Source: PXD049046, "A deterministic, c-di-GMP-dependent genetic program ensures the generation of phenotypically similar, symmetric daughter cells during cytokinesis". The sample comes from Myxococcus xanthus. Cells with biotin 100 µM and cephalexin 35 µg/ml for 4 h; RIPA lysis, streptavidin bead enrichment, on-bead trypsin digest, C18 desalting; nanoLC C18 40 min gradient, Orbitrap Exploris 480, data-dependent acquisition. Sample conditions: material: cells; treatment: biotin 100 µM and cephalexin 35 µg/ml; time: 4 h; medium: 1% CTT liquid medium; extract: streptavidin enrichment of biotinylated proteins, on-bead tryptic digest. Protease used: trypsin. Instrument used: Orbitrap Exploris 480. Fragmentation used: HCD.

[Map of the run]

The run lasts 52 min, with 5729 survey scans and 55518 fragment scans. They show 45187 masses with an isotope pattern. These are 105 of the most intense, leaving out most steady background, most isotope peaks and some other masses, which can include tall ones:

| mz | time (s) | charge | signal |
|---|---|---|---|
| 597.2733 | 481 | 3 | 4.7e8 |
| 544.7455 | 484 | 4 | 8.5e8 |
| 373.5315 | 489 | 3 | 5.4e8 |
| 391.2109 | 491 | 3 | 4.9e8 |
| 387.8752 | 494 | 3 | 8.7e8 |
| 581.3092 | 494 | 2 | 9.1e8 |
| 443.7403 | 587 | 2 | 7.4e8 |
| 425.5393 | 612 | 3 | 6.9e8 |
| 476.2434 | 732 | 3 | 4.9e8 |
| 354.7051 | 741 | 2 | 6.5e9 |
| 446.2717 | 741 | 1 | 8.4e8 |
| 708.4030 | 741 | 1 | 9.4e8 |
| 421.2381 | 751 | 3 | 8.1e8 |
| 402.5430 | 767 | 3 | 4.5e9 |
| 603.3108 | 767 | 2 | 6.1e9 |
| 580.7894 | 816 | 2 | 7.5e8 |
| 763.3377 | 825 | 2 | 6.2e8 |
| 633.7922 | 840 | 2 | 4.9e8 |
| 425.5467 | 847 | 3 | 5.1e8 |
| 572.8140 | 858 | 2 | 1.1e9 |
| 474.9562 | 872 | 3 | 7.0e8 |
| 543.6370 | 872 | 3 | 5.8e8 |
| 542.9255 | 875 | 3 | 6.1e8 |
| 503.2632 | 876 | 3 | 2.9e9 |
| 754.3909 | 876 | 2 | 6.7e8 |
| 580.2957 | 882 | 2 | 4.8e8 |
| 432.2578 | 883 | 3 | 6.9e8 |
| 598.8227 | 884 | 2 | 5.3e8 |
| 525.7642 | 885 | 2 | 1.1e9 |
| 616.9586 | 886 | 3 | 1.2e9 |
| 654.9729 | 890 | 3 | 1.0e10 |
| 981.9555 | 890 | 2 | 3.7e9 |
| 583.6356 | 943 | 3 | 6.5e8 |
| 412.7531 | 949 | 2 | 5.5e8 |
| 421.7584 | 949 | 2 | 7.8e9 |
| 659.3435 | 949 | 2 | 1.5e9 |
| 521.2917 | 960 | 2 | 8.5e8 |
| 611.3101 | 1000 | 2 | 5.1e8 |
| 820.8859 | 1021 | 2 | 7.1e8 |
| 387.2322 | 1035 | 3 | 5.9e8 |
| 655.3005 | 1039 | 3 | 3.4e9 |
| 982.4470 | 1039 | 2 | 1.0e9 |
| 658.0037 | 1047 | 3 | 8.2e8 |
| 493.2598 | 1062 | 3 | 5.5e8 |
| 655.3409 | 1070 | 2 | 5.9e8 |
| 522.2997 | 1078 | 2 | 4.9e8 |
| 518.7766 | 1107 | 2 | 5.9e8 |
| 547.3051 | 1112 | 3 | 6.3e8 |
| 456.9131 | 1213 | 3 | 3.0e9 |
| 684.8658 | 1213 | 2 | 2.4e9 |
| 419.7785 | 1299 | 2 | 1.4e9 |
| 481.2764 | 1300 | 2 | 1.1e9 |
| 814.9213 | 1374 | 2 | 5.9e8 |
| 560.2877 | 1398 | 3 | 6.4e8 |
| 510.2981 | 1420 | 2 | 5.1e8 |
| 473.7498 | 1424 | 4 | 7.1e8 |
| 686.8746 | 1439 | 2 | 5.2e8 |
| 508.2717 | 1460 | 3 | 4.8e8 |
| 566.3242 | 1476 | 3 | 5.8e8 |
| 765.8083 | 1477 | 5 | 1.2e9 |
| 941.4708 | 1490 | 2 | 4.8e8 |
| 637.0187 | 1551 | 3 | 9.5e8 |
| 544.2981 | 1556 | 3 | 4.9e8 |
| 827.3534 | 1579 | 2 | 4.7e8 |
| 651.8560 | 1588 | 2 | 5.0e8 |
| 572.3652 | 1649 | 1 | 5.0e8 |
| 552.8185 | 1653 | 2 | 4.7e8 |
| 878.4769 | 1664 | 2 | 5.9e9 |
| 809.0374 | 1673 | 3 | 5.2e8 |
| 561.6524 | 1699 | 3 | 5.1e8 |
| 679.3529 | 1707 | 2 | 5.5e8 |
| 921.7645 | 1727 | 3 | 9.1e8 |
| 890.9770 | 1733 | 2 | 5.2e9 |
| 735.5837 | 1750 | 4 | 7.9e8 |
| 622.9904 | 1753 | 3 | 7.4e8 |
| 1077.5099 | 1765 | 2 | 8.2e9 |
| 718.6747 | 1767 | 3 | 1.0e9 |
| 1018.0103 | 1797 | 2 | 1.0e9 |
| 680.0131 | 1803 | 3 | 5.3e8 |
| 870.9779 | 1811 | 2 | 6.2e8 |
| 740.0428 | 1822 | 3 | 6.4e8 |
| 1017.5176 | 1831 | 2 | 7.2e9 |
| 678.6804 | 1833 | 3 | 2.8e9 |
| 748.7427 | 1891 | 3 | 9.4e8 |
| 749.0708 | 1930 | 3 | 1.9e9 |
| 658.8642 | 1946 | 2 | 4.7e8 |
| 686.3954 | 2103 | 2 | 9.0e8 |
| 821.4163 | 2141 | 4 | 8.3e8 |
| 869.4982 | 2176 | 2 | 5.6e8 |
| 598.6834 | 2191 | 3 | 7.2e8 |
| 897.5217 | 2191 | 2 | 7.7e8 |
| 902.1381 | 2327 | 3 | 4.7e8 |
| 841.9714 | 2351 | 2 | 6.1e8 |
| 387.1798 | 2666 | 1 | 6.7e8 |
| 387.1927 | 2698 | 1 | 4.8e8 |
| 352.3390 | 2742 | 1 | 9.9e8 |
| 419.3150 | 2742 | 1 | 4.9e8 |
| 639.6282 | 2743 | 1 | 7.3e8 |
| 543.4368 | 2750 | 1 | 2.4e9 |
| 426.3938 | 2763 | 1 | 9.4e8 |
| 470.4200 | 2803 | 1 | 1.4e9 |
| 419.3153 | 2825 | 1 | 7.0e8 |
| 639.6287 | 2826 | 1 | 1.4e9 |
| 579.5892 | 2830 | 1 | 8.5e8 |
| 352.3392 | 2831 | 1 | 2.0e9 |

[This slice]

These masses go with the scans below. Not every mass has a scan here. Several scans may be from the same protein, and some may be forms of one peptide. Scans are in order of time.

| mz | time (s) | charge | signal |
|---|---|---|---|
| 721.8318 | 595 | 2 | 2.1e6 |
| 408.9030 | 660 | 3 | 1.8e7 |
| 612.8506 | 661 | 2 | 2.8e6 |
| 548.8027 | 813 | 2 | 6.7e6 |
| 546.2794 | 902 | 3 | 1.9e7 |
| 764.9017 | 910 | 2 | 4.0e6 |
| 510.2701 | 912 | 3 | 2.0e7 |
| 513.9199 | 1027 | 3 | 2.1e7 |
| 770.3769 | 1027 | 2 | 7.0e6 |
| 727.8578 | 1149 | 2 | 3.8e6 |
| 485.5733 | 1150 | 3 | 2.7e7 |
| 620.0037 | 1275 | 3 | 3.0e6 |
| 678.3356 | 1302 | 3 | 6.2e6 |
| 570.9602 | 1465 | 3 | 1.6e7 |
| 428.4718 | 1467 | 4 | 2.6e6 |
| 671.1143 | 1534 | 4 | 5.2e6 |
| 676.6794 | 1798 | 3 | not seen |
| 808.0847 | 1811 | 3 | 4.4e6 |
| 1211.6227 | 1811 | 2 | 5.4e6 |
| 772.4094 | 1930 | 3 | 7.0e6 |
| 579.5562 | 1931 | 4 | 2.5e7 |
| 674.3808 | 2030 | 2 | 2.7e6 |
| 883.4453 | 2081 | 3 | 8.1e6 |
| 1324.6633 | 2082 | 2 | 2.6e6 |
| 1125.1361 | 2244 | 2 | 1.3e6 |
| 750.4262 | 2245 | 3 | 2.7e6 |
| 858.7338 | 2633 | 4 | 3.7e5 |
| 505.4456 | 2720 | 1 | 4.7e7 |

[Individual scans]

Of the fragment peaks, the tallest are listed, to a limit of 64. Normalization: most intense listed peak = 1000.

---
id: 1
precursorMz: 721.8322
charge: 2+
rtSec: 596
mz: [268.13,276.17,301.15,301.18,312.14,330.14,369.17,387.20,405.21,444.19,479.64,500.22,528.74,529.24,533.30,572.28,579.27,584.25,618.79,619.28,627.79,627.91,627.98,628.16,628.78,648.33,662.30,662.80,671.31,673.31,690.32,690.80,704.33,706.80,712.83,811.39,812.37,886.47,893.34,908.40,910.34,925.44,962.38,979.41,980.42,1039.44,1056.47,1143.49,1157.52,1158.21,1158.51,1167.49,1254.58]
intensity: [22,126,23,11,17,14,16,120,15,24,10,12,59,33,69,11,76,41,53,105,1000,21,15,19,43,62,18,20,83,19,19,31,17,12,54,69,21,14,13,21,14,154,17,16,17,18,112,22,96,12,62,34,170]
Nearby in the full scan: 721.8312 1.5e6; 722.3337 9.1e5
Ions assigned: 268.13 [b3-H2O]; 276.17 [y2]; 369.17 [b4-H2O]; 387.20 [y3-H2O]; 405.21 [y3]; 500.22 [b5-H2O]; 528.74 [y8++]; 533.30 [y4]; 579.27 [y9++]; 584.25 [b10++]; 618.79 [y10-H2O++]; 619.28 [y10-NH3++]; 627.79 [y10++]; 648.33 [y5]; 662.30 [y11-H2O++]; 662.80 [y11-NH3++]; 671.31 [y11++]; 712.83 [precursor-H2O++]; 811.39 [y6]; 893.34 [b8-NH3]; 925.44 [y7]; 1039.44 [y8-NH3]; 1056.47 [y8]; 1157.52 [y9]; 1167.49 [b10]; 1254.58 [y10]
ID: TSPTMNYDKETR (confidence 99%)

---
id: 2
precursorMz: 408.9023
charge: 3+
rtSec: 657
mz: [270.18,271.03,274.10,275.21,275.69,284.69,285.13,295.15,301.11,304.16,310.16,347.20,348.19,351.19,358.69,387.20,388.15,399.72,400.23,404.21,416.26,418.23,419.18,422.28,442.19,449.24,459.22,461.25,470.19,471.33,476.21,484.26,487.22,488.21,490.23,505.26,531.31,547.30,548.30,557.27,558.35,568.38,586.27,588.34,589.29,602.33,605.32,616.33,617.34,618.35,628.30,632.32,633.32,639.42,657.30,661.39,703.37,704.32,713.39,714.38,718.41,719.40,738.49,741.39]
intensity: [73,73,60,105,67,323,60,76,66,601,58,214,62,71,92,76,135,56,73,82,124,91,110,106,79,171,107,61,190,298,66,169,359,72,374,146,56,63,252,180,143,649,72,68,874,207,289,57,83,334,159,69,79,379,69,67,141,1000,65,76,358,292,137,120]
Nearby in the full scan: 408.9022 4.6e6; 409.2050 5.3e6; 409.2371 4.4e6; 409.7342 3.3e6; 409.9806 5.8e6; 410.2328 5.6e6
Ions assigned: 270.18 [internal-VVA]; 274.10 [b3]; 275.21 [y2]; 284.69 [y5++]; 301.11 [internal-GEN]; 388.15 [b4]; 422.28 [internal-PPVK]; 459.22 [a5]; 470.19 [b5-NH3]; 471.33 [y4]; 487.22 [b5]; 568.38 [y5]; 639.42 [y6]; 738.49 [y7]
ID: SGENVVAPPVKK (confidence 99%)

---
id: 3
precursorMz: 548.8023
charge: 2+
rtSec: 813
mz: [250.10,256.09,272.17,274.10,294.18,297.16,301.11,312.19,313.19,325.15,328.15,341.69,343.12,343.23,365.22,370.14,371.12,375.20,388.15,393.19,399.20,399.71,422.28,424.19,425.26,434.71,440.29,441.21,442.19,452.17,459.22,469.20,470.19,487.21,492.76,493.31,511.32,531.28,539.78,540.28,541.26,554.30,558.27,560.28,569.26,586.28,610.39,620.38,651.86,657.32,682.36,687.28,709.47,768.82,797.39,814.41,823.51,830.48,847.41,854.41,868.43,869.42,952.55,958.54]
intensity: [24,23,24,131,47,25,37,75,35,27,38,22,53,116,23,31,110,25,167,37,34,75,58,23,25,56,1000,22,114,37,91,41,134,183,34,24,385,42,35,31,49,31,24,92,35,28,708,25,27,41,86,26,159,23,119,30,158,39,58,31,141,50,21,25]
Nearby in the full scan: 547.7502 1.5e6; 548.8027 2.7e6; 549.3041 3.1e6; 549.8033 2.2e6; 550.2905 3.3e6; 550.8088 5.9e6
Against scan 2, the neutral mass is about 128.10 Da lighter. Shared peaks include scan 2's b3, b4 and b5. Moved by the same mass: that scan's y4 to 343.23 (y3 here), y5 to 440.29 (y4 here), y6 to 511.32 (y5 here), y7 to 610.39 (y6 here).
Ions assigned: 256.09 [b3-H2O]; 274.10 [b3]; 294.18 [internal-PPV]; 301.11 [internal-GEN]; 313.19 [internal-NVV]; 343.23 [y3]; 365.22 [internal-VAPP]; 370.14 [b4-H2O]; 371.12 [b4-NH3]; 388.15 [b4]; 422.28 [y4-H2O]; 440.29 [y4]; 459.22 [a5]; 469.20 [b5-H2O]; 470.19 [b5-NH3]; 487.21 [b5]; 511.32 [y5]; 569.26 [b6-NH3]; 586.28 [b6]; 610.39 [y6]; 657.32 [b7]; 823.51 [y8]; 952.55 [y9]
ID: SGENVVAPPVK (confidence 99%)

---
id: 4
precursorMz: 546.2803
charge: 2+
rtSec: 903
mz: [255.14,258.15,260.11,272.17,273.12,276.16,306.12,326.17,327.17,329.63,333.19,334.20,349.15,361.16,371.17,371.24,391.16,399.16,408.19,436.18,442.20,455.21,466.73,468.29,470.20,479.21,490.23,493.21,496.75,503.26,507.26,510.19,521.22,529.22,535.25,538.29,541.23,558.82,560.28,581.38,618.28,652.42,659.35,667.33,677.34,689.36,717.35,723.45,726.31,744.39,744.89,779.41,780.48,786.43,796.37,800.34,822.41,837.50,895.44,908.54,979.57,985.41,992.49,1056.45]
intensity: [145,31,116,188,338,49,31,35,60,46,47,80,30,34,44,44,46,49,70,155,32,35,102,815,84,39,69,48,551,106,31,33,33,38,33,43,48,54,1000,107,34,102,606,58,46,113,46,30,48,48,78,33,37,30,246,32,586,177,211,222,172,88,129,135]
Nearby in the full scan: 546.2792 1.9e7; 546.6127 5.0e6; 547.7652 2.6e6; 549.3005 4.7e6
Ions assigned: 258.15 [y2-H2O]; 276.16 [y2]; 496.75 [y8++]; 538.29 [y4]; 667.33 [y5]; 717.35 [b6]; 796.37 [y6]; 895.44 [y7]; 992.49 [y8]
ID: VPVEEYVEK (confidence 90%)
Likely interfering peptide: MQSSSHAAGGAALPVPR, 3+, precursor 546.28. Ions: 260.11 [b2]; 272.17 [y2]; 468.29 [y4]; 581.38 [y5]; 652.42 [y6]; 723.45 [y7]; 800.34 [b8]; 837.50 [y9]; 908.54 [y10]; 979.57 [y11]; 985.41 [b11]; 1056.45 [b12]

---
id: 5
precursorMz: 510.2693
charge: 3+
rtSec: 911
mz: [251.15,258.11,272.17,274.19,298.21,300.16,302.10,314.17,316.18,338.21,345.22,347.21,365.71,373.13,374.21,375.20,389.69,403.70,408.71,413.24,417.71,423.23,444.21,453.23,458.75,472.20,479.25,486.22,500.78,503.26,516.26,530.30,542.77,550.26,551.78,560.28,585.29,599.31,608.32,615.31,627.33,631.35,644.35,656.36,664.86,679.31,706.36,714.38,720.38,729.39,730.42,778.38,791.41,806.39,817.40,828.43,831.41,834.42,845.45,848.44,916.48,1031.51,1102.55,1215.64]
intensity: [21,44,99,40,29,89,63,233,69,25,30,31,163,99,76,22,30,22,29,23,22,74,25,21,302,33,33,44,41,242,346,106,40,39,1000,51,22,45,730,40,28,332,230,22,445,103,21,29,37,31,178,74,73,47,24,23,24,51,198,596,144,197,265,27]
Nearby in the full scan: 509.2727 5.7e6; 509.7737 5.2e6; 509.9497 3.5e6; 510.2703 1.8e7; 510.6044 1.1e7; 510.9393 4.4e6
Ions assigned: 258.11 [internal-EQ]; 298.21 [internal-LLA]; 300.16 [internal-LAD]; 302.10 [internal-DAD]; 314.17 [b3]; 316.18 [y5++]; 365.71 [y6++]; 373.13 [internal-ADAD]; 374.21 [y3]; 413.24 [internal-LLAD]; 423.23 [y7++]; 458.75 [y8++]; 503.26 [y4]; 516.26 [y9++]; 542.77 [y10-H2O++]; 551.78 [y10++]; 599.31 [y11-H2O++]; 608.32 [y11++]; 631.35 [y5]; 656.36 [y12-NH3++]; 664.86 [y12++]; 720.38 [y13-H2O++]; 729.39 [y13++]; 730.42 [y6]; 845.45 [y7]; 916.48 [y8]; 1031.51 [y9]; 1102.55 [y10]; 1215.64 [y11]
ID: AELLADADVKEQAR (confidence 99%)
Likely interfering peptide: AVGFNANAVR, 2+, precursor 509.77. Ions: 274.19 [y2]; 345.22 [y3]; 375.20 [b4]; 530.30 [y5]; 560.28 [b6]; 644.35 [y6]; 791.41 [y7]; 848.44 [y8]

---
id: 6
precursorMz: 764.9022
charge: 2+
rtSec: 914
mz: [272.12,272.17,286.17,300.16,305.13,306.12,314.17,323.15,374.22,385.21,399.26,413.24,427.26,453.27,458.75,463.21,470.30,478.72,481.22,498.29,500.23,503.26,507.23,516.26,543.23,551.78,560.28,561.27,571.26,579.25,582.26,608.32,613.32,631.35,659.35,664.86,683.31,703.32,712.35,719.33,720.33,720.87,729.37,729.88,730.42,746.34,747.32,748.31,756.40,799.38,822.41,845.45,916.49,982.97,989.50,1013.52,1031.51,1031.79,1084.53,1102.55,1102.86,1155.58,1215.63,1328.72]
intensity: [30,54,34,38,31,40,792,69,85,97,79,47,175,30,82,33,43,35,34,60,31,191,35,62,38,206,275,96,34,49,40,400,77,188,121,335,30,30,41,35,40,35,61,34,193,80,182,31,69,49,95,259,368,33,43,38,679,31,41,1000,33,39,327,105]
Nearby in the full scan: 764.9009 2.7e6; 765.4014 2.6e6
Same neutral mass as scan 5, at another charge and at about the same time. The peaks in common include scan 5's y8++, y9, y9++, y10, y10++, y11, y11++ and y12++.
Ions assigned: 286.17 [a3]; 300.16 [internal-LAD]; 314.17 [b3]; 374.22 [y3]; 399.26 [a4]; 413.24 [internal-LLAD]; 427.26 [b4]; 458.75 [y8++]; 470.30 [a5]; 498.29 [b5]; 503.26 [y4]; 516.26 [y9++]; 551.78 [y10++]; 608.32 [y11++]; 613.32 [b6]; 631.35 [y5]; 664.86 [y12++]; 720.87 [y13-NH3++]; 730.42 [y6]; 756.40 [precursor-NH3++]; 799.38 [b8]; 845.45 [y7]; 916.49 [y8]; 1031.51 [y9]; 1084.53 [y10-H2O]; 1102.55 [y10]; 1155.58 [b11]; 1215.63 [y11]; 1328.72 [y12]
ID: AELLADADVKEQAR (confidence 99%)

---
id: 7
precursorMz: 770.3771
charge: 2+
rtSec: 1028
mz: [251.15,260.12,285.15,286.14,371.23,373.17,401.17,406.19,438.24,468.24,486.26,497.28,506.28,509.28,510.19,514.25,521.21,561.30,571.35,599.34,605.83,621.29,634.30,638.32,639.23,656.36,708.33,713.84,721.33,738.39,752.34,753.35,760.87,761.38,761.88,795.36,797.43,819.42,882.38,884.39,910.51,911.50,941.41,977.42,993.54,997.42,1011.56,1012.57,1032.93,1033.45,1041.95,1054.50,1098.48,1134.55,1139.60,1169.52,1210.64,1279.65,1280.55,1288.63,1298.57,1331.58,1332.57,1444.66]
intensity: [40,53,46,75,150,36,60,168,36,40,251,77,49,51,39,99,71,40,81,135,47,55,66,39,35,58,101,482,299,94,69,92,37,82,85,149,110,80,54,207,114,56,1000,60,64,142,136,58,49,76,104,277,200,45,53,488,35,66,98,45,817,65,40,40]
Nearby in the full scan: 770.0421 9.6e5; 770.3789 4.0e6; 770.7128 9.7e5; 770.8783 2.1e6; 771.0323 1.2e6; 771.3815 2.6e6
Ions assigned: 286.14 [internal-DIG]; 371.23 [b3]; 373.17 [internal-KED]; 406.19 [y3]; 468.24 [b4-H2O]; 486.26 [b4]; 521.21 [y4]; 571.35 [a5]; 599.34 [b5]; 634.30 [y5]; 656.36 [b6]; 713.84 [y12++]; 721.33 [y6]; 761.38 [precursor-H2O++]; 761.88 [precursor-H2O++ isotope]; 819.42 [b7]; 884.39 [y7]; 941.41 [y8]; 1054.50 [y9]; 1169.52 [y10]; 1280.55 [y11-H2O]; 1298.57 [y11]
ID: IKEDIGYSIDC(cam)AR (confidence 99%)
Likely interfering peptide: LLEGEDAHLSSSQFSSGSQSSR, 3+, precursor 770.36. Ions: 621.29 [y6]; 708.33 [y7]; 795.36 [y8]; 1331.58 [y13]; 1444.66 [y14]

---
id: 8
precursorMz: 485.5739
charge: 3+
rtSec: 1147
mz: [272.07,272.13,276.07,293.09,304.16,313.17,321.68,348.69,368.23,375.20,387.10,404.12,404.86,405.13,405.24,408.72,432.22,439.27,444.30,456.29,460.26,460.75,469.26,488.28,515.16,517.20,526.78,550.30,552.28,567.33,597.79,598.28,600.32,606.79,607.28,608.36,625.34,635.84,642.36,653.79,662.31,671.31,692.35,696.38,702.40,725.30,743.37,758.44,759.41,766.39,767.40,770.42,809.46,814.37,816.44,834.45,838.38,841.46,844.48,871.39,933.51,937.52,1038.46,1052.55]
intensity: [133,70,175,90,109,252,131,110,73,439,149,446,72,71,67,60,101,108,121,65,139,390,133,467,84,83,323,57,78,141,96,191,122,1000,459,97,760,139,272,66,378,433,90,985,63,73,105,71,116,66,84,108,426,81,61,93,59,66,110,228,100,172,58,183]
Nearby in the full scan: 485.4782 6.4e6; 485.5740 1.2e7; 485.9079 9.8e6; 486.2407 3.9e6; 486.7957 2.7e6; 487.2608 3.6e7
Ions assigned: 276.07 [internal-C(cam)D]; 304.16 [y2]; 313.17 [y5++]; 348.69 [y6++]; 375.20 [y3]; 404.12 [internal-C(cam)DQ]; 404.86 [y10+++]; 460.26 [y8-H2O++]; 460.75 [y8-NH3++]; 469.26 [y8++]; 488.28 [y4]; 526.78 [y9++]; 597.79 [y10-H2O++]; 598.28 [y10-NH3++]; 606.79 [y10++]; 625.34 [y5]; 662.31 [y11-H2O++]; 671.31 [y11++]; 696.38 [y6]; 809.46 [y7]; 937.52 [y8]; 1052.55 [y9]
ID: LEC(cam)DQLAHLAER (confidence 99%)

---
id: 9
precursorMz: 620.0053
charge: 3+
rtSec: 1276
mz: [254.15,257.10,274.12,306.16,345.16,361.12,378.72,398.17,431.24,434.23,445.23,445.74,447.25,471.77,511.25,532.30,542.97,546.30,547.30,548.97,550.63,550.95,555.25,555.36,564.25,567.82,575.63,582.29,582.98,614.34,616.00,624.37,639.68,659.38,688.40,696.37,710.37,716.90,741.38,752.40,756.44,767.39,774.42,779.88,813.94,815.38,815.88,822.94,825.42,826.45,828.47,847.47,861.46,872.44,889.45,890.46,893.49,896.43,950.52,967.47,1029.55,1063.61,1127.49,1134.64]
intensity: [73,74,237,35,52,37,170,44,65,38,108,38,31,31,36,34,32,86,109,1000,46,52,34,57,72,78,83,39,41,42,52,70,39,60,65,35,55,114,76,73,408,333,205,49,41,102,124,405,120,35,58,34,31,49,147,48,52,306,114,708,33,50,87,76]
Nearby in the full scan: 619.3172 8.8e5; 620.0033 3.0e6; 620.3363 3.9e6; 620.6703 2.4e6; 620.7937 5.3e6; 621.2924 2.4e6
Ions assigned: 378.72 [y8++]; 398.17 [internal-PN(deam)GGA]; 447.25 [y9++]; 511.25 [internal-PN(deam)GGAI]; 532.30 [y11++]; 546.30 [y6]; 548.97 [y18+++]; 567.82 [y12++]; 614.34 [precursor-NH3+++]; 624.37 [y13++]; 659.38 [y7]; 688.40 [y15++]; 716.90 [y16++]; 756.44 [y8]; 774.42 [y17++]; 813.94 [y18-H2O++]; 822.94 [y18++]; 890.46 [b10-H2O]; 893.49 [y9]; 950.52 [y10]; 1063.61 [y11]; 1134.64 [y12]
ID: VNPN(deam)GGAIALGHPLGVSGAR (confidence 90%)

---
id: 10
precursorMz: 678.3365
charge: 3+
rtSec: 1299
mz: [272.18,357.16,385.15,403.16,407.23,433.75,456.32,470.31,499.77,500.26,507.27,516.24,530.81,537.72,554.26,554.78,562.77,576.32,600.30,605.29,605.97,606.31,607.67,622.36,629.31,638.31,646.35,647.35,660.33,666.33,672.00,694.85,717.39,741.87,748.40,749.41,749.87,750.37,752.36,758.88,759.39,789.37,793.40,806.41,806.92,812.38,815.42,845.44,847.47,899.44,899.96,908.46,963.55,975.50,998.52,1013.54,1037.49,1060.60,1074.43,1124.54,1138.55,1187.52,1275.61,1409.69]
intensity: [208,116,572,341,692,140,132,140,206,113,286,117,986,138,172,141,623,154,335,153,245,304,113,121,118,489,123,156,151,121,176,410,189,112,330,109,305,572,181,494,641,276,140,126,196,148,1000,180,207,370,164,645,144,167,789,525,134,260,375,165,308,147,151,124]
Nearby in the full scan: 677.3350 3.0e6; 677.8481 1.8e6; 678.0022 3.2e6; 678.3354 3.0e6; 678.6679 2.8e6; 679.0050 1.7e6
Ions assigned: 385.15 [b3-H2O]; 403.16 [b3]; 407.23 [y3]; 516.24 [b4]; 605.97 [y14+++]; 606.31 [y14+++ isotope]; 629.31 [y10-H2O++]; 638.31 [y10++]; 672.00 [precursor-H2O+++]; 694.85 [y11++]; 749.87 [y12-H2O++]; 750.37 [y12-NH3++]; 758.88 [y12++]; 806.41 [y13-H2O++]; 806.92 [y13-NH3++]; 815.42 [y13++]; 899.96 [y14-NH3++]; 908.46 [y14++]; 975.50 [y8]; 1138.55 [y9]; 1275.61 [y10]
ID: DTWLQLHYTDHSKPYK via the M+1 peak (confidence 99%)

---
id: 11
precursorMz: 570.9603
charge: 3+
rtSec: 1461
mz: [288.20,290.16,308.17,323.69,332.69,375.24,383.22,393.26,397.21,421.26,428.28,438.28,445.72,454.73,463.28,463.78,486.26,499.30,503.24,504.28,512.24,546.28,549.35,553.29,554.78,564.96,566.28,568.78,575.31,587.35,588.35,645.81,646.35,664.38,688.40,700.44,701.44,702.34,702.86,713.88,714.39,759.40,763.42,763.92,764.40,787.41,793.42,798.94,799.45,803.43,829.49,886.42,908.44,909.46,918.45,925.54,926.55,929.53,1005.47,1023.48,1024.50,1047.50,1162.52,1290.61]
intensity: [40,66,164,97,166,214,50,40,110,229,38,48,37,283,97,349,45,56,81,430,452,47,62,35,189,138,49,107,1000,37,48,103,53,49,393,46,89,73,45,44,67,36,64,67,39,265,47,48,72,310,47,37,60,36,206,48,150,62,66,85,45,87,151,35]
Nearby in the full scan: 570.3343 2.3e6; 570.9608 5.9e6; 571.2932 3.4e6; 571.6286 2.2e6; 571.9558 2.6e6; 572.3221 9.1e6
Ions assigned: 288.20 [y2]; 290.16 [b3-H2O]; 308.17 [b3]; 323.69 [b6-H2O++]; 332.69 [b6++]; 375.24 [y3]; 393.26 [a4]; 397.21 [b7++]; 421.26 [b4]; 445.72 [b8-H2O++]; 454.73 [b8++]; 486.26 [y4-H2O]; 503.24 [b9-H2O++]; 504.28 [y4]; 512.24 [b9++]; 549.35 [b5]; 564.96 [precursor-H2O+++]; 568.78 [b10++]; 575.31 [y5]; 645.81 [y11++]; 664.38 [b6]; 688.40 [y6]; 787.41 [y14++]; 793.42 [b7]; 803.43 [y7]; 908.44 [b8]; 918.45 [y8]; 1005.47 [b9-H2O]; 1023.48 [b9]; 1047.50 [y9]; 1162.52 [y10]; 1290.61 [y11]
ID: HGLLKDEDDLAESLR (confidence 99%)

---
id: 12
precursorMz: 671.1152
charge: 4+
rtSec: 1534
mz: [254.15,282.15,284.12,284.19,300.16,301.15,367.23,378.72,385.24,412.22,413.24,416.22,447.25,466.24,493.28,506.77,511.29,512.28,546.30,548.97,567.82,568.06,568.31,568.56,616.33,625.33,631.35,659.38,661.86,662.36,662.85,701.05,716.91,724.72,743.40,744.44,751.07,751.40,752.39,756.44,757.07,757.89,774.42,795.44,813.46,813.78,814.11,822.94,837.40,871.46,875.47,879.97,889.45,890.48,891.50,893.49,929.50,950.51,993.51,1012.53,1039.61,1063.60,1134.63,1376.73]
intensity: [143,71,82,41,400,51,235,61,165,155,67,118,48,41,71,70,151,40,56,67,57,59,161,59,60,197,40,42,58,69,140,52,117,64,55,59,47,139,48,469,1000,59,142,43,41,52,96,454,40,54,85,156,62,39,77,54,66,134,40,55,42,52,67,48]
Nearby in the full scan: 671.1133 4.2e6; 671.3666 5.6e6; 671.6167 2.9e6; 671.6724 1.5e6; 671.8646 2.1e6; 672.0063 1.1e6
Relative to scan 9, this peptide measures about 823.44 Da heavier. The peaks in common include that scan's y9, y9++, y10, y11, y12++, y16++, y18++ and y18+++.
Ions assigned: 282.15 [b3-H2O]; 284.12 [internal-PAD]; 300.16 [b3]; 301.15 [internal-GVSG]; 367.23 [internal-PLGV]; 378.72 [y8++]; 385.24 [a4]; 412.22 [internal-PADK]; 413.24 [b4]; 447.25 [y9++]; 511.29 [internal-PADKV]; 546.30 [y6]; 548.97 [y18+++]; 567.82 [y12++]; 625.33 [b12++]; 659.38 [y7]; 701.05 [y22+++]; 716.91 [y16++]; 724.72 [y23+++]; 756.44 [y8]; 757.07 [y24+++]; 813.78 [y26+++]; 814.11 [y26+++ isotope]; 822.94 [y18++]; 871.46 [y19-NH3++]; 879.97 [y19++]; 893.49 [y9]; 929.50 [y20++]; 950.51 [y10]; 1063.60 [y11]
ID: ELGIPADKVNPN(deam)GGAIALGHPLGVSGAR (confidence 98%)

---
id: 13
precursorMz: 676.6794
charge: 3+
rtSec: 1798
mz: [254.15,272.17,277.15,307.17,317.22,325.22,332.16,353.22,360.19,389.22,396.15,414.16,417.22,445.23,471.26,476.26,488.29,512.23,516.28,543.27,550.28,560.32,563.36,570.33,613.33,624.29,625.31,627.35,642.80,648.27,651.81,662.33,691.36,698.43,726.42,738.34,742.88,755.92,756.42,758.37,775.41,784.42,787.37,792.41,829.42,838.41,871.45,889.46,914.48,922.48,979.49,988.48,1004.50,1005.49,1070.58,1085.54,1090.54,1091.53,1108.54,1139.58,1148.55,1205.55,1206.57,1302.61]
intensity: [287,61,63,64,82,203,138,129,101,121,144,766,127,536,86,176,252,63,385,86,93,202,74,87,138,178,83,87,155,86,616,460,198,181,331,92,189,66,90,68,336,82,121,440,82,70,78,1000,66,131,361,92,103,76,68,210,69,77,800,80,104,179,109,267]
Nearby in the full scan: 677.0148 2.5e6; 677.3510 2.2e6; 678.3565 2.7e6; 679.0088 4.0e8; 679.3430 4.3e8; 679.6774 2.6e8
Ions assigned: 254.15 [b3]; 317.22 [y3]; 325.22 [a4]; 353.22 [b4]; 360.19 [internal-PVY]; 414.16 [internal-PGGSD]; 417.22 [internal-GPVY]; 445.23 [y8++]; 471.26 [internal-YPLP]; 488.29 [a5]; 516.28 [b5]; 560.32 [y5]; 570.33 [internal-PVYPL]; 613.33 [b6]; 642.80 [y13-H2O++]; 651.81 [y13++]; 691.36 [y6]; 726.42 [b7]; 792.41 [y7]; 829.42 [y16-H2O++]; 838.41 [y16++]; 871.45 [y8-H2O]; 889.46 [y8]; 1004.50 [y9]; 1091.53 [y10]; 1139.58 [b12]; 1148.55 [y11]; 1205.55 [y12]; 1302.61 [y13]
ID: VGPVYPLPGGSDPTMGWVAK (confidence 99%)
Likely interfering peptide: MIEGFLGEGPFR, 2+, precursor 676.84. Ions: 476.26 [y4]; 662.33 [y6]; 775.41 [y7]; 922.48 [y8]; 1108.54 [y10]

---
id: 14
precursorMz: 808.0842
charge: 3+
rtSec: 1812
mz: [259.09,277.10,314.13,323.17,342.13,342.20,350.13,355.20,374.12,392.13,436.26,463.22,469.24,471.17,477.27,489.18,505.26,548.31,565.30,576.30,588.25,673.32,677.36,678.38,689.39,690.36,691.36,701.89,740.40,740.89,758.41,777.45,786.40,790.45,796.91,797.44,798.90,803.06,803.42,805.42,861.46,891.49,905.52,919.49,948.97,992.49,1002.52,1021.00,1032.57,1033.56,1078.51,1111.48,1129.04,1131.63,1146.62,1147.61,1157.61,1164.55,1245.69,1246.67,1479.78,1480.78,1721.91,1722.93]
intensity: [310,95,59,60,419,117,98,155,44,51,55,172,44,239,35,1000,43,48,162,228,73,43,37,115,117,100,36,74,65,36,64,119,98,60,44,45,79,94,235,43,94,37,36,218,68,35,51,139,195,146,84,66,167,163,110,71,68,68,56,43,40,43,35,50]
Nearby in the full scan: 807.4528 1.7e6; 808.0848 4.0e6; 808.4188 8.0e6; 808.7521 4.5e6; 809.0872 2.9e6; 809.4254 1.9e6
Ions assigned: 259.09 [y2-H2O]; 277.10 [y2]; 323.17 [internal-PPQ]; 342.13 [internal-PDE]; 342.20 [b3]; 350.13 [internal-DYA]; 355.20 [internal-PEK]; 374.12 [y3-H2O]; 392.13 [y3]; 436.26 [internal-PPQI]; 463.22 [internal-IDYA]; 469.24 [internal-NPEK]; 471.17 [y4-H2O]; 477.27 [a4]; 489.18 [y4]; 505.26 [b4]; 548.31 [a5]; 565.30 [internal-PPQIE]; 576.30 [b5]; 588.25 [y5]; 677.36 [internal-PEKPPQ]; 678.38 [internal-PPQIEI]; 689.39 [b6]; 740.40 [b13++]; 786.40 [b7-NH3]; 803.42 [b7]; 861.46 [b15++]; 1157.61 [b10]; 1479.78 [b13]; 1480.78 [b13 isotope]; 1721.91 [b15]
ID: IIDYALNPEKPPQIEIVPDEE (confidence 95%)

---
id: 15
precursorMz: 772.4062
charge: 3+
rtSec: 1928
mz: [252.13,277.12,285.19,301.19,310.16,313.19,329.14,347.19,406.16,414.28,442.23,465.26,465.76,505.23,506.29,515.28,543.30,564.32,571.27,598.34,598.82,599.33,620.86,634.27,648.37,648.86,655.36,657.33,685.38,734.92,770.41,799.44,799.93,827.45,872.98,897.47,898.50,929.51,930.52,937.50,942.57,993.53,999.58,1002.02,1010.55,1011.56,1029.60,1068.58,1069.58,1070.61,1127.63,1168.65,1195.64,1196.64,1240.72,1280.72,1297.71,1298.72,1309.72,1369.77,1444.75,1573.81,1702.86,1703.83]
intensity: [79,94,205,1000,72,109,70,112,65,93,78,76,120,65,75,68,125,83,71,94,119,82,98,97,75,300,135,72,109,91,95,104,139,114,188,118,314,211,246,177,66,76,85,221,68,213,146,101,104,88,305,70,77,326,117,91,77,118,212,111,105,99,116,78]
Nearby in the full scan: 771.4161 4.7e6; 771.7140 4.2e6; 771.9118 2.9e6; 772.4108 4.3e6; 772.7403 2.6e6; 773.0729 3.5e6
Ions assigned: 285.19 [a4]; 301.19 [y3]; 313.19 [b4]; 406.16 [internal-EEF]; 442.23 [b5]; 505.23 [internal-EFEV]; 564.32 [y11++]; 571.27 [b6]; 620.86 [y12++]; 685.38 [y13++]; 734.92 [y14++]; 799.44 [y15++]; 799.93 [y15++ isotope]; 872.98 [y16++]; 937.50 [y17++]; 999.58 [y9]; 1002.02 [y18++]; 1070.61 [y10]; 1127.63 [y11]; 1240.72 [y12]; 1369.77 [y13]
ID: AGALEEFEVEIGATPHHIIPGK (confidence 99%)

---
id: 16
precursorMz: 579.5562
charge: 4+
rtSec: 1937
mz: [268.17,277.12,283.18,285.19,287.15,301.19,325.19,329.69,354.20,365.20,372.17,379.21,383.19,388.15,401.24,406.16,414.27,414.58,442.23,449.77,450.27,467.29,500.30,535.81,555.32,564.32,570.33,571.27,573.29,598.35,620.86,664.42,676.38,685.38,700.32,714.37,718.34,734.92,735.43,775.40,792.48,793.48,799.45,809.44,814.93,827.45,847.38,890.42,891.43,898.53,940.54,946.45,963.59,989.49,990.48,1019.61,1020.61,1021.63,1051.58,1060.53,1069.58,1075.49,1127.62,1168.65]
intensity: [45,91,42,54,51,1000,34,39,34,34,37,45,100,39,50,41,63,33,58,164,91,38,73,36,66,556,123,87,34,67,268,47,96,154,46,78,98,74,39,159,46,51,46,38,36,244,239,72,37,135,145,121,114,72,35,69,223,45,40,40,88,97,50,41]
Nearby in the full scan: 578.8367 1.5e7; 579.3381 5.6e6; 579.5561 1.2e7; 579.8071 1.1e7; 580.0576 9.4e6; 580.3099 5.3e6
Same neutral mass as scan 15, at another charge and at about the same time. Shared peaks include that scan's b6, y3, y11, y11++, y12++, y13++, y14++ and y15++.
Ions assigned: 268.17 [internal-IPG]; 277.12 [internal-EF]; 283.18 [y3-H2O]; 301.19 [y3]; 372.17 [internal-LEE]; 388.15 [internal-EEF-H2O]; 401.24 [y7++]; 406.16 [internal-EEF]; 442.23 [b5]; 449.77 [y8++]; 500.30 [y9++]; 535.81 [y10++]; 555.32 [y11-H2O++]; 564.32 [y11++]; 571.27 [b6]; 598.35 [internal-PHHII]; 620.86 [y12++]; 664.42 [y6]; 676.38 [y13-H2O++]; 685.38 [y13++]; 718.34 [b7]; 734.92 [y14++]; 799.45 [y15++]; 847.38 [b8]; 898.53 [y8]; 946.45 [b9]; 1075.49 [b10]; 1127.62 [y11]
ID: AGALEEFEVEIGATPHHIIPGK (confidence 99%)

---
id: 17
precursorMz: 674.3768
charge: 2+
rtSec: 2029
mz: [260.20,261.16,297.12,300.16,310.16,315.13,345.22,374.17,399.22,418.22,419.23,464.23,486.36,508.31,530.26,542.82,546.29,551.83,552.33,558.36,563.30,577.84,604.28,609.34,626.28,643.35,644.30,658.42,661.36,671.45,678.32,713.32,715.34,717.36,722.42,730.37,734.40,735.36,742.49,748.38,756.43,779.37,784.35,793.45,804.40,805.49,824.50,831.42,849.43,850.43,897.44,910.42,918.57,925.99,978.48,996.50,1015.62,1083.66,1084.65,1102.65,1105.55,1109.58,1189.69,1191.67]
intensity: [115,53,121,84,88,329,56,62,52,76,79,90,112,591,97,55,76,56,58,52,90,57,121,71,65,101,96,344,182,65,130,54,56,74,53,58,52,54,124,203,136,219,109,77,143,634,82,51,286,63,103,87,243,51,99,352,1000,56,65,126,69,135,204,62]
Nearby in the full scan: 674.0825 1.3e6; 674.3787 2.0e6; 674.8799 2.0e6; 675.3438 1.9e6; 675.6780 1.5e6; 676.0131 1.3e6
Ions assigned: 260.20 [y2]; 261.16 [internal-LF]; 315.13 [b4-H2O]; 399.22 [internal-GDLL]; 486.36 [y4]; 508.31 [y9++]; 530.26 [internal-PLFGD]; 542.82 [y10-H2O++]; 551.83 [y10++]; 552.33 [y10++ isotope]; 643.35 [internal-PLFGDL]; 658.42 [y6]; 805.49 [y7]; 918.57 [y8]; 1015.62 [y9]; 1084.65 [y10-H2O]; 1102.65 [y10]; 1189.69 [y11]
ID: SASSPLFGDLLLK (confidence 99%)
Likely interfering peptide: STVLHALAC(cam)C(cam)MTDVTGMR, 3+, precursor 674.98. Ions: 464.23 [y4]; 563.30 [y5]; 609.34 [b6]; 722.42 [b7]; 779.37 [y7]; 793.45 [b8]; 910.42 [y8]

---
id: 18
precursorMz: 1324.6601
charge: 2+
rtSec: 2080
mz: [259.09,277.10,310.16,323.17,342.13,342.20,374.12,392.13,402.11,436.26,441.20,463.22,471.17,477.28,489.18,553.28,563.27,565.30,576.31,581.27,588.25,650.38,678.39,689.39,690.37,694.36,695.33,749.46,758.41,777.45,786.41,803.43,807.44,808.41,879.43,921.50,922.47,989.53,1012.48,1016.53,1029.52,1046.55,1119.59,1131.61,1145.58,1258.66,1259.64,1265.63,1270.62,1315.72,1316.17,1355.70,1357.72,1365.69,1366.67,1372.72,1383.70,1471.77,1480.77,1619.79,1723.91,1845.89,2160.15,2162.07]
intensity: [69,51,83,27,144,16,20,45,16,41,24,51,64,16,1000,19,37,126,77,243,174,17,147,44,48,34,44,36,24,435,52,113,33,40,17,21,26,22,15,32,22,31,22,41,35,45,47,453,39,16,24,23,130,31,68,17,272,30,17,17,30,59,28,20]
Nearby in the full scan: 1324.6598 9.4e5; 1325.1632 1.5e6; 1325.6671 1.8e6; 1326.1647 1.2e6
Against scan 14, this peptide measures about 226.07 Da heavier. Shared peaks include that scan's b3, b5, b6, b7, y2, y3, y4 and y5. Moved by the same mass: that scan's b10 to 1383.70.
Ions assigned: 259.09 [y2-H2O]; 277.10 [y2]; 323.17 [internal-PPQ]; 342.13 [internal-PDE]; 342.20 [b3]; 374.12 [y3-H2O]; 392.13 [y3]; 436.26 [internal-PPQI]; 441.20 [internal-VPDE]; 463.22 [internal-IDYA]; 471.17 [y4-H2O]; 489.18 [y4]; 563.27 [internal-PEK(bio)-H2O]; 565.30 [internal-PPQIE]; 576.31 [b5]; 581.27 [internal-PEK(bio)]; 588.25 [y5]; 678.39 [internal-PPQIEI]; 689.39 [b6]; 786.41 [b7-NH3]; 803.43 [b7]; 1029.52 [b9]; 1265.63 [y11]; 1355.70 [a10]; 1365.69 [b10-H2O]; 1366.67 [b10-NH3]; 1383.70 [b10]; 1619.79 [y12]; 1845.89 [y14]; 2160.15 [b17]
ID: IIDYALNPEK(bio)PPQIEIVPDEE (confidence 85%)

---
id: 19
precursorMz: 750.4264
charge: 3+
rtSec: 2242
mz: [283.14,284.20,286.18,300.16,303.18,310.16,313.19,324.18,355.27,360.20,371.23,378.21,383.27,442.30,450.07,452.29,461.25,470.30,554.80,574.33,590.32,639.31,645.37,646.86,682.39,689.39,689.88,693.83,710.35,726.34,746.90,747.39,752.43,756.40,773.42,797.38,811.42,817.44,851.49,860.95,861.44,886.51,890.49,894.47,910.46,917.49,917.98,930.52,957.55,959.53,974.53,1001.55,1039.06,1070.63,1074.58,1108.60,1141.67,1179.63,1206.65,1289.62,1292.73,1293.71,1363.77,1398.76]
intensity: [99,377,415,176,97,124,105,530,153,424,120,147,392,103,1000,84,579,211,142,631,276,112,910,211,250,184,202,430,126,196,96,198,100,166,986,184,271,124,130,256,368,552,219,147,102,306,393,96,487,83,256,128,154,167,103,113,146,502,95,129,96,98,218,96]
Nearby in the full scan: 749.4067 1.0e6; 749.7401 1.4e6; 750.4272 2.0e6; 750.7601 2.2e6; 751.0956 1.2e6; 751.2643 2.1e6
Ions assigned: 283.14 [internal-PGQ]; 284.20 [b3]; 286.18 [internal-ALT]; 303.18 [y2]; 313.19 [internal-ALQ]; 355.27 [a4]; 360.20 [y3]; 378.21 [y7-H2O++]; 383.27 [b4]; 442.30 [a5]; 452.29 [b5-H2O]; 461.25 [y4]; 470.30 [b5]; 574.33 [y5]; 639.31 [internal-PGQVQE]; 645.37 [y6]; 752.43 [b8]; 756.40 [y7-NH3]; 773.42 [y7]; 851.49 [b9]; 886.51 [y8]; 890.49 [y17++]; 957.55 [y9]; 974.53 [y19-H2O++]; 1070.63 [y10]; 1108.60 [b11]; 1141.67 [y11]; 1179.63 [b12]; 1292.73 [b13]; 1363.77 [b14]; 1398.76 [y13]
ID: LGIVSPGQVQEALALQALTGQR (confidence 99%)

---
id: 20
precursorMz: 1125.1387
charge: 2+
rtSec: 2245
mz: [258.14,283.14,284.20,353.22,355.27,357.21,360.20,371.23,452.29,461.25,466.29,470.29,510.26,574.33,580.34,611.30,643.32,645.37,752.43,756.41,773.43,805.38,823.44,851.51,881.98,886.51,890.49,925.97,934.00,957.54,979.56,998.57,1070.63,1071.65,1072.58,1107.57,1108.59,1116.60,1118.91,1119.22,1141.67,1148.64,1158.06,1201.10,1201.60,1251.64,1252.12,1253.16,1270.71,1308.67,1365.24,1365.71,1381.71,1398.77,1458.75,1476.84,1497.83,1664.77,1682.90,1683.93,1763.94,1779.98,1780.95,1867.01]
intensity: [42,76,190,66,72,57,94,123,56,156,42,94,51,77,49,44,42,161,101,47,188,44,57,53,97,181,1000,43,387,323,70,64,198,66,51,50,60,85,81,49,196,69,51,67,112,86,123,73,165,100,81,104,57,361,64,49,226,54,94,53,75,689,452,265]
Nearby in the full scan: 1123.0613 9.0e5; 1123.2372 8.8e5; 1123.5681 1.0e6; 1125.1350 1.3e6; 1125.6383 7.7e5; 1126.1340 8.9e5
Same neutral mass as scan 19, in a different charge state and at about the same time. Recurring here: that scan's y6, y7, y8, y9, y10, y11, y13 and y17++.
Ions assigned: 283.14 [internal-PGQ]; 284.20 [b3]; 357.21 [internal-GIVS]; 360.20 [y3]; 452.29 [b5-H2O]; 461.25 [y4]; 470.29 [b5]; 510.26 [internal-PGQVQ]; 574.33 [y5]; 645.37 [y6]; 752.43 [b8]; 756.41 [y7-NH3]; 773.43 [y7]; 851.51 [b9]; 881.98 [y17-NH3++]; 886.51 [y8]; 890.49 [y17++]; 934.00 [y18++]; 957.54 [y9]; 979.56 [b10]; 1070.63 [y10]; 1108.59 [b11]; 1116.60 [precursor-NH3++]; 1141.67 [y11]; 1270.71 [y12]; 1398.77 [y13]; 1476.84 [b15]; 1497.83 [y14]; 1682.90 [y16]; 1779.98 [y17]; 1867.01 [y18]
ID: LGIVSPGQVQEALALQALTGQR (confidence 99%)

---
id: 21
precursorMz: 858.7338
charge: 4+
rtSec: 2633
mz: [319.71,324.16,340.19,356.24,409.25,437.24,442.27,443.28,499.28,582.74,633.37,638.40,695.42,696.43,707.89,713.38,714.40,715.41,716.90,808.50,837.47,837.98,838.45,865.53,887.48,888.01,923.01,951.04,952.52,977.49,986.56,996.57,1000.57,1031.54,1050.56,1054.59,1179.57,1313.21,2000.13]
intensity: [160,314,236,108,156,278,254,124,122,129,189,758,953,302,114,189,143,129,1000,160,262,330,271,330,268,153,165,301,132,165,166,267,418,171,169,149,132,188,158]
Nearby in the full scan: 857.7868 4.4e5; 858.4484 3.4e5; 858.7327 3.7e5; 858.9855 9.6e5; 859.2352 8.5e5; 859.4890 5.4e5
Ions assigned: 319.71 [y6++]; 324.16 [internal-PPE]; 340.19 [internal-PEI]; 437.24 [internal-PPEI]; 442.27 [b4]; 499.28 [b5]; 638.40 [y6]; 695.42 [y7]; 716.90 [y14++]; 808.50 [y8]; 837.47 [b16++]; 865.53 [y9]; 951.04 [b19++]; 996.57 [y10]; 1000.57 [b20++]; 2000.13 [b20]
ID: AKELGVKPLGYFIDAAVAGVPPEIMGIGPVPAVR (confidence 90%)

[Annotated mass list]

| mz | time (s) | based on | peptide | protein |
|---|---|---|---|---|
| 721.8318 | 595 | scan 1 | TSPTMNYDKETR | Uncharacterized protein (Q1DAJ7) |
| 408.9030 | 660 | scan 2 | SGENVVAPPVKK | Uncharacterized protein (A0AAE6G280) |
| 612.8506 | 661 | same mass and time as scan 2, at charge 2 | SGENVVAPPVKK | Uncharacterized protein (A0AAE6G280) |
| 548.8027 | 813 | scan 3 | SGENVVAPPVK | Uncharacterized protein (A0AAE6G280) |
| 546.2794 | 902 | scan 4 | VPVEEYVEK | Uncharacterized protein (A0AAE6G280) |
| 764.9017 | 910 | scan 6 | AELLADADVKEQAR | Uncharacterized protein (A0AAE6G280) |
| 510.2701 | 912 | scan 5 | AELLADADVKEQAR | Uncharacterized protein (A0AAE6G280) |
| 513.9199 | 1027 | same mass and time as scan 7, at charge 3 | IKEDIGYSIDC(cam)AR | Uncharacterized protein (Q1DAJ7) |
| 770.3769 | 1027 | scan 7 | IKEDIGYSIDC(cam)AR | Uncharacterized protein (Q1DAJ7) |
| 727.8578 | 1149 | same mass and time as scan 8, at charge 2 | LEC(cam)DQLAHLAER | Uncharacterized protein (Q1DAJ7) |
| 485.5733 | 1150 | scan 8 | LEC(cam)DQLAHLAER | Uncharacterized protein (Q1DAJ7) |
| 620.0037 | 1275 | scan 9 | VNPN(deam)GGAIALGHPLGVSGAR | acetyl-CoA C-acyltransferase (Q1D234) |
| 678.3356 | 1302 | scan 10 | DTWLQLHYTDHSKPYK via the M+1 peak | Uncharacterized protein (Q1DAJ7) |
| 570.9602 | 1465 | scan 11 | HGLLKDEDDLAESLR | Uncharacterized protein (Q1DAJ7) |
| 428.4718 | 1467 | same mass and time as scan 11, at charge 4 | HGLLKDEDDLAESLR | Uncharacterized protein (Q1DAJ7) |
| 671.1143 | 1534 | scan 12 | ELGIPADKVNPN(deam)GGAIALGHPLGVSGAR | acetyl-CoA C-acyltransferase (Q1D234) |
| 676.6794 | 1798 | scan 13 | VGPVYPLPGGSDPTMGWVAK | Uncharacterized protein (Q1DAJ7) |
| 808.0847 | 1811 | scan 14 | IIDYALNPEKPPQIEIVPDEE | Uncharacterized protein (A0AAE6G280) |
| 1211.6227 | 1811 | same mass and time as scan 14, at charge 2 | IIDYALNPEKPPQIEIVPDEE | Uncharacterized protein (A0AAE6G280) |
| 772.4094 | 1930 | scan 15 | AGALEEFEVEIGATPHHIIPGK | Uncharacterized protein (Q1DAJ7) |
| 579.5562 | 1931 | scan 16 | AGALEEFEVEIGATPHHIIPGK | Uncharacterized protein (Q1DAJ7) |
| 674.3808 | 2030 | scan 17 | SASSPLFGDLLLK | Response regulator/adenylate cyclase (Q1CVS0) |
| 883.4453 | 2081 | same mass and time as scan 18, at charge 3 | IIDYALNPEK(bio)PPQIEIVPDEE | Uncharacterized protein (A0AAE6G280) |
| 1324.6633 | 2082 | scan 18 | IIDYALNPEK(bio)PPQIEIVPDEE | Uncharacterized protein (A0AAE6G280) |
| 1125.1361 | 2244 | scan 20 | LGIVSPGQVQEALALQALTGQR | Response regulator/adenylate cyclase (Q1CVS0) |
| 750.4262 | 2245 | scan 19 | LGIVSPGQVQEALALQALTGQR | Response regulator/adenylate cyclase (Q1CVS0) |
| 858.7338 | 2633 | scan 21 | AKELGVKPLGYFIDAAVAGVPPEIMGIGPVPAVR | acetyl-CoA C-acyltransferase (Q1D234) |
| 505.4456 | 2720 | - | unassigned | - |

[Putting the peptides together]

- Scans 1, 7, 8, 10, 11, 13, 15 and 16: 7 peptides of Uncharacterized protein (MXAN_2098, Q1DAJ7). These scans cover residues 39-53, 65-106, 125-137 and 186-225 of its 302 residues.
- Scans 2, 3, 4, 5, 6, 14 and 18: 5 peptides of Uncharacterized protein (BHS09_22540, A0AAE6G280). These scans cover residues 18-29, 39-52 and 56-85 of its 169 residues.
- Scans 9, 12 and 21: 3 peptides of acetyl-CoA C-acyltransferase (MXAN_5135, Q1D234). These scans cover residues 270-303 and 335-362 of its 399 residues.
- Scans 17, 19 and 20: 2 peptides of Response regulator/adenylate cyclase (MXAN_7396, Q1CVS0). These scans cover residues 13-47 of its 497 residues.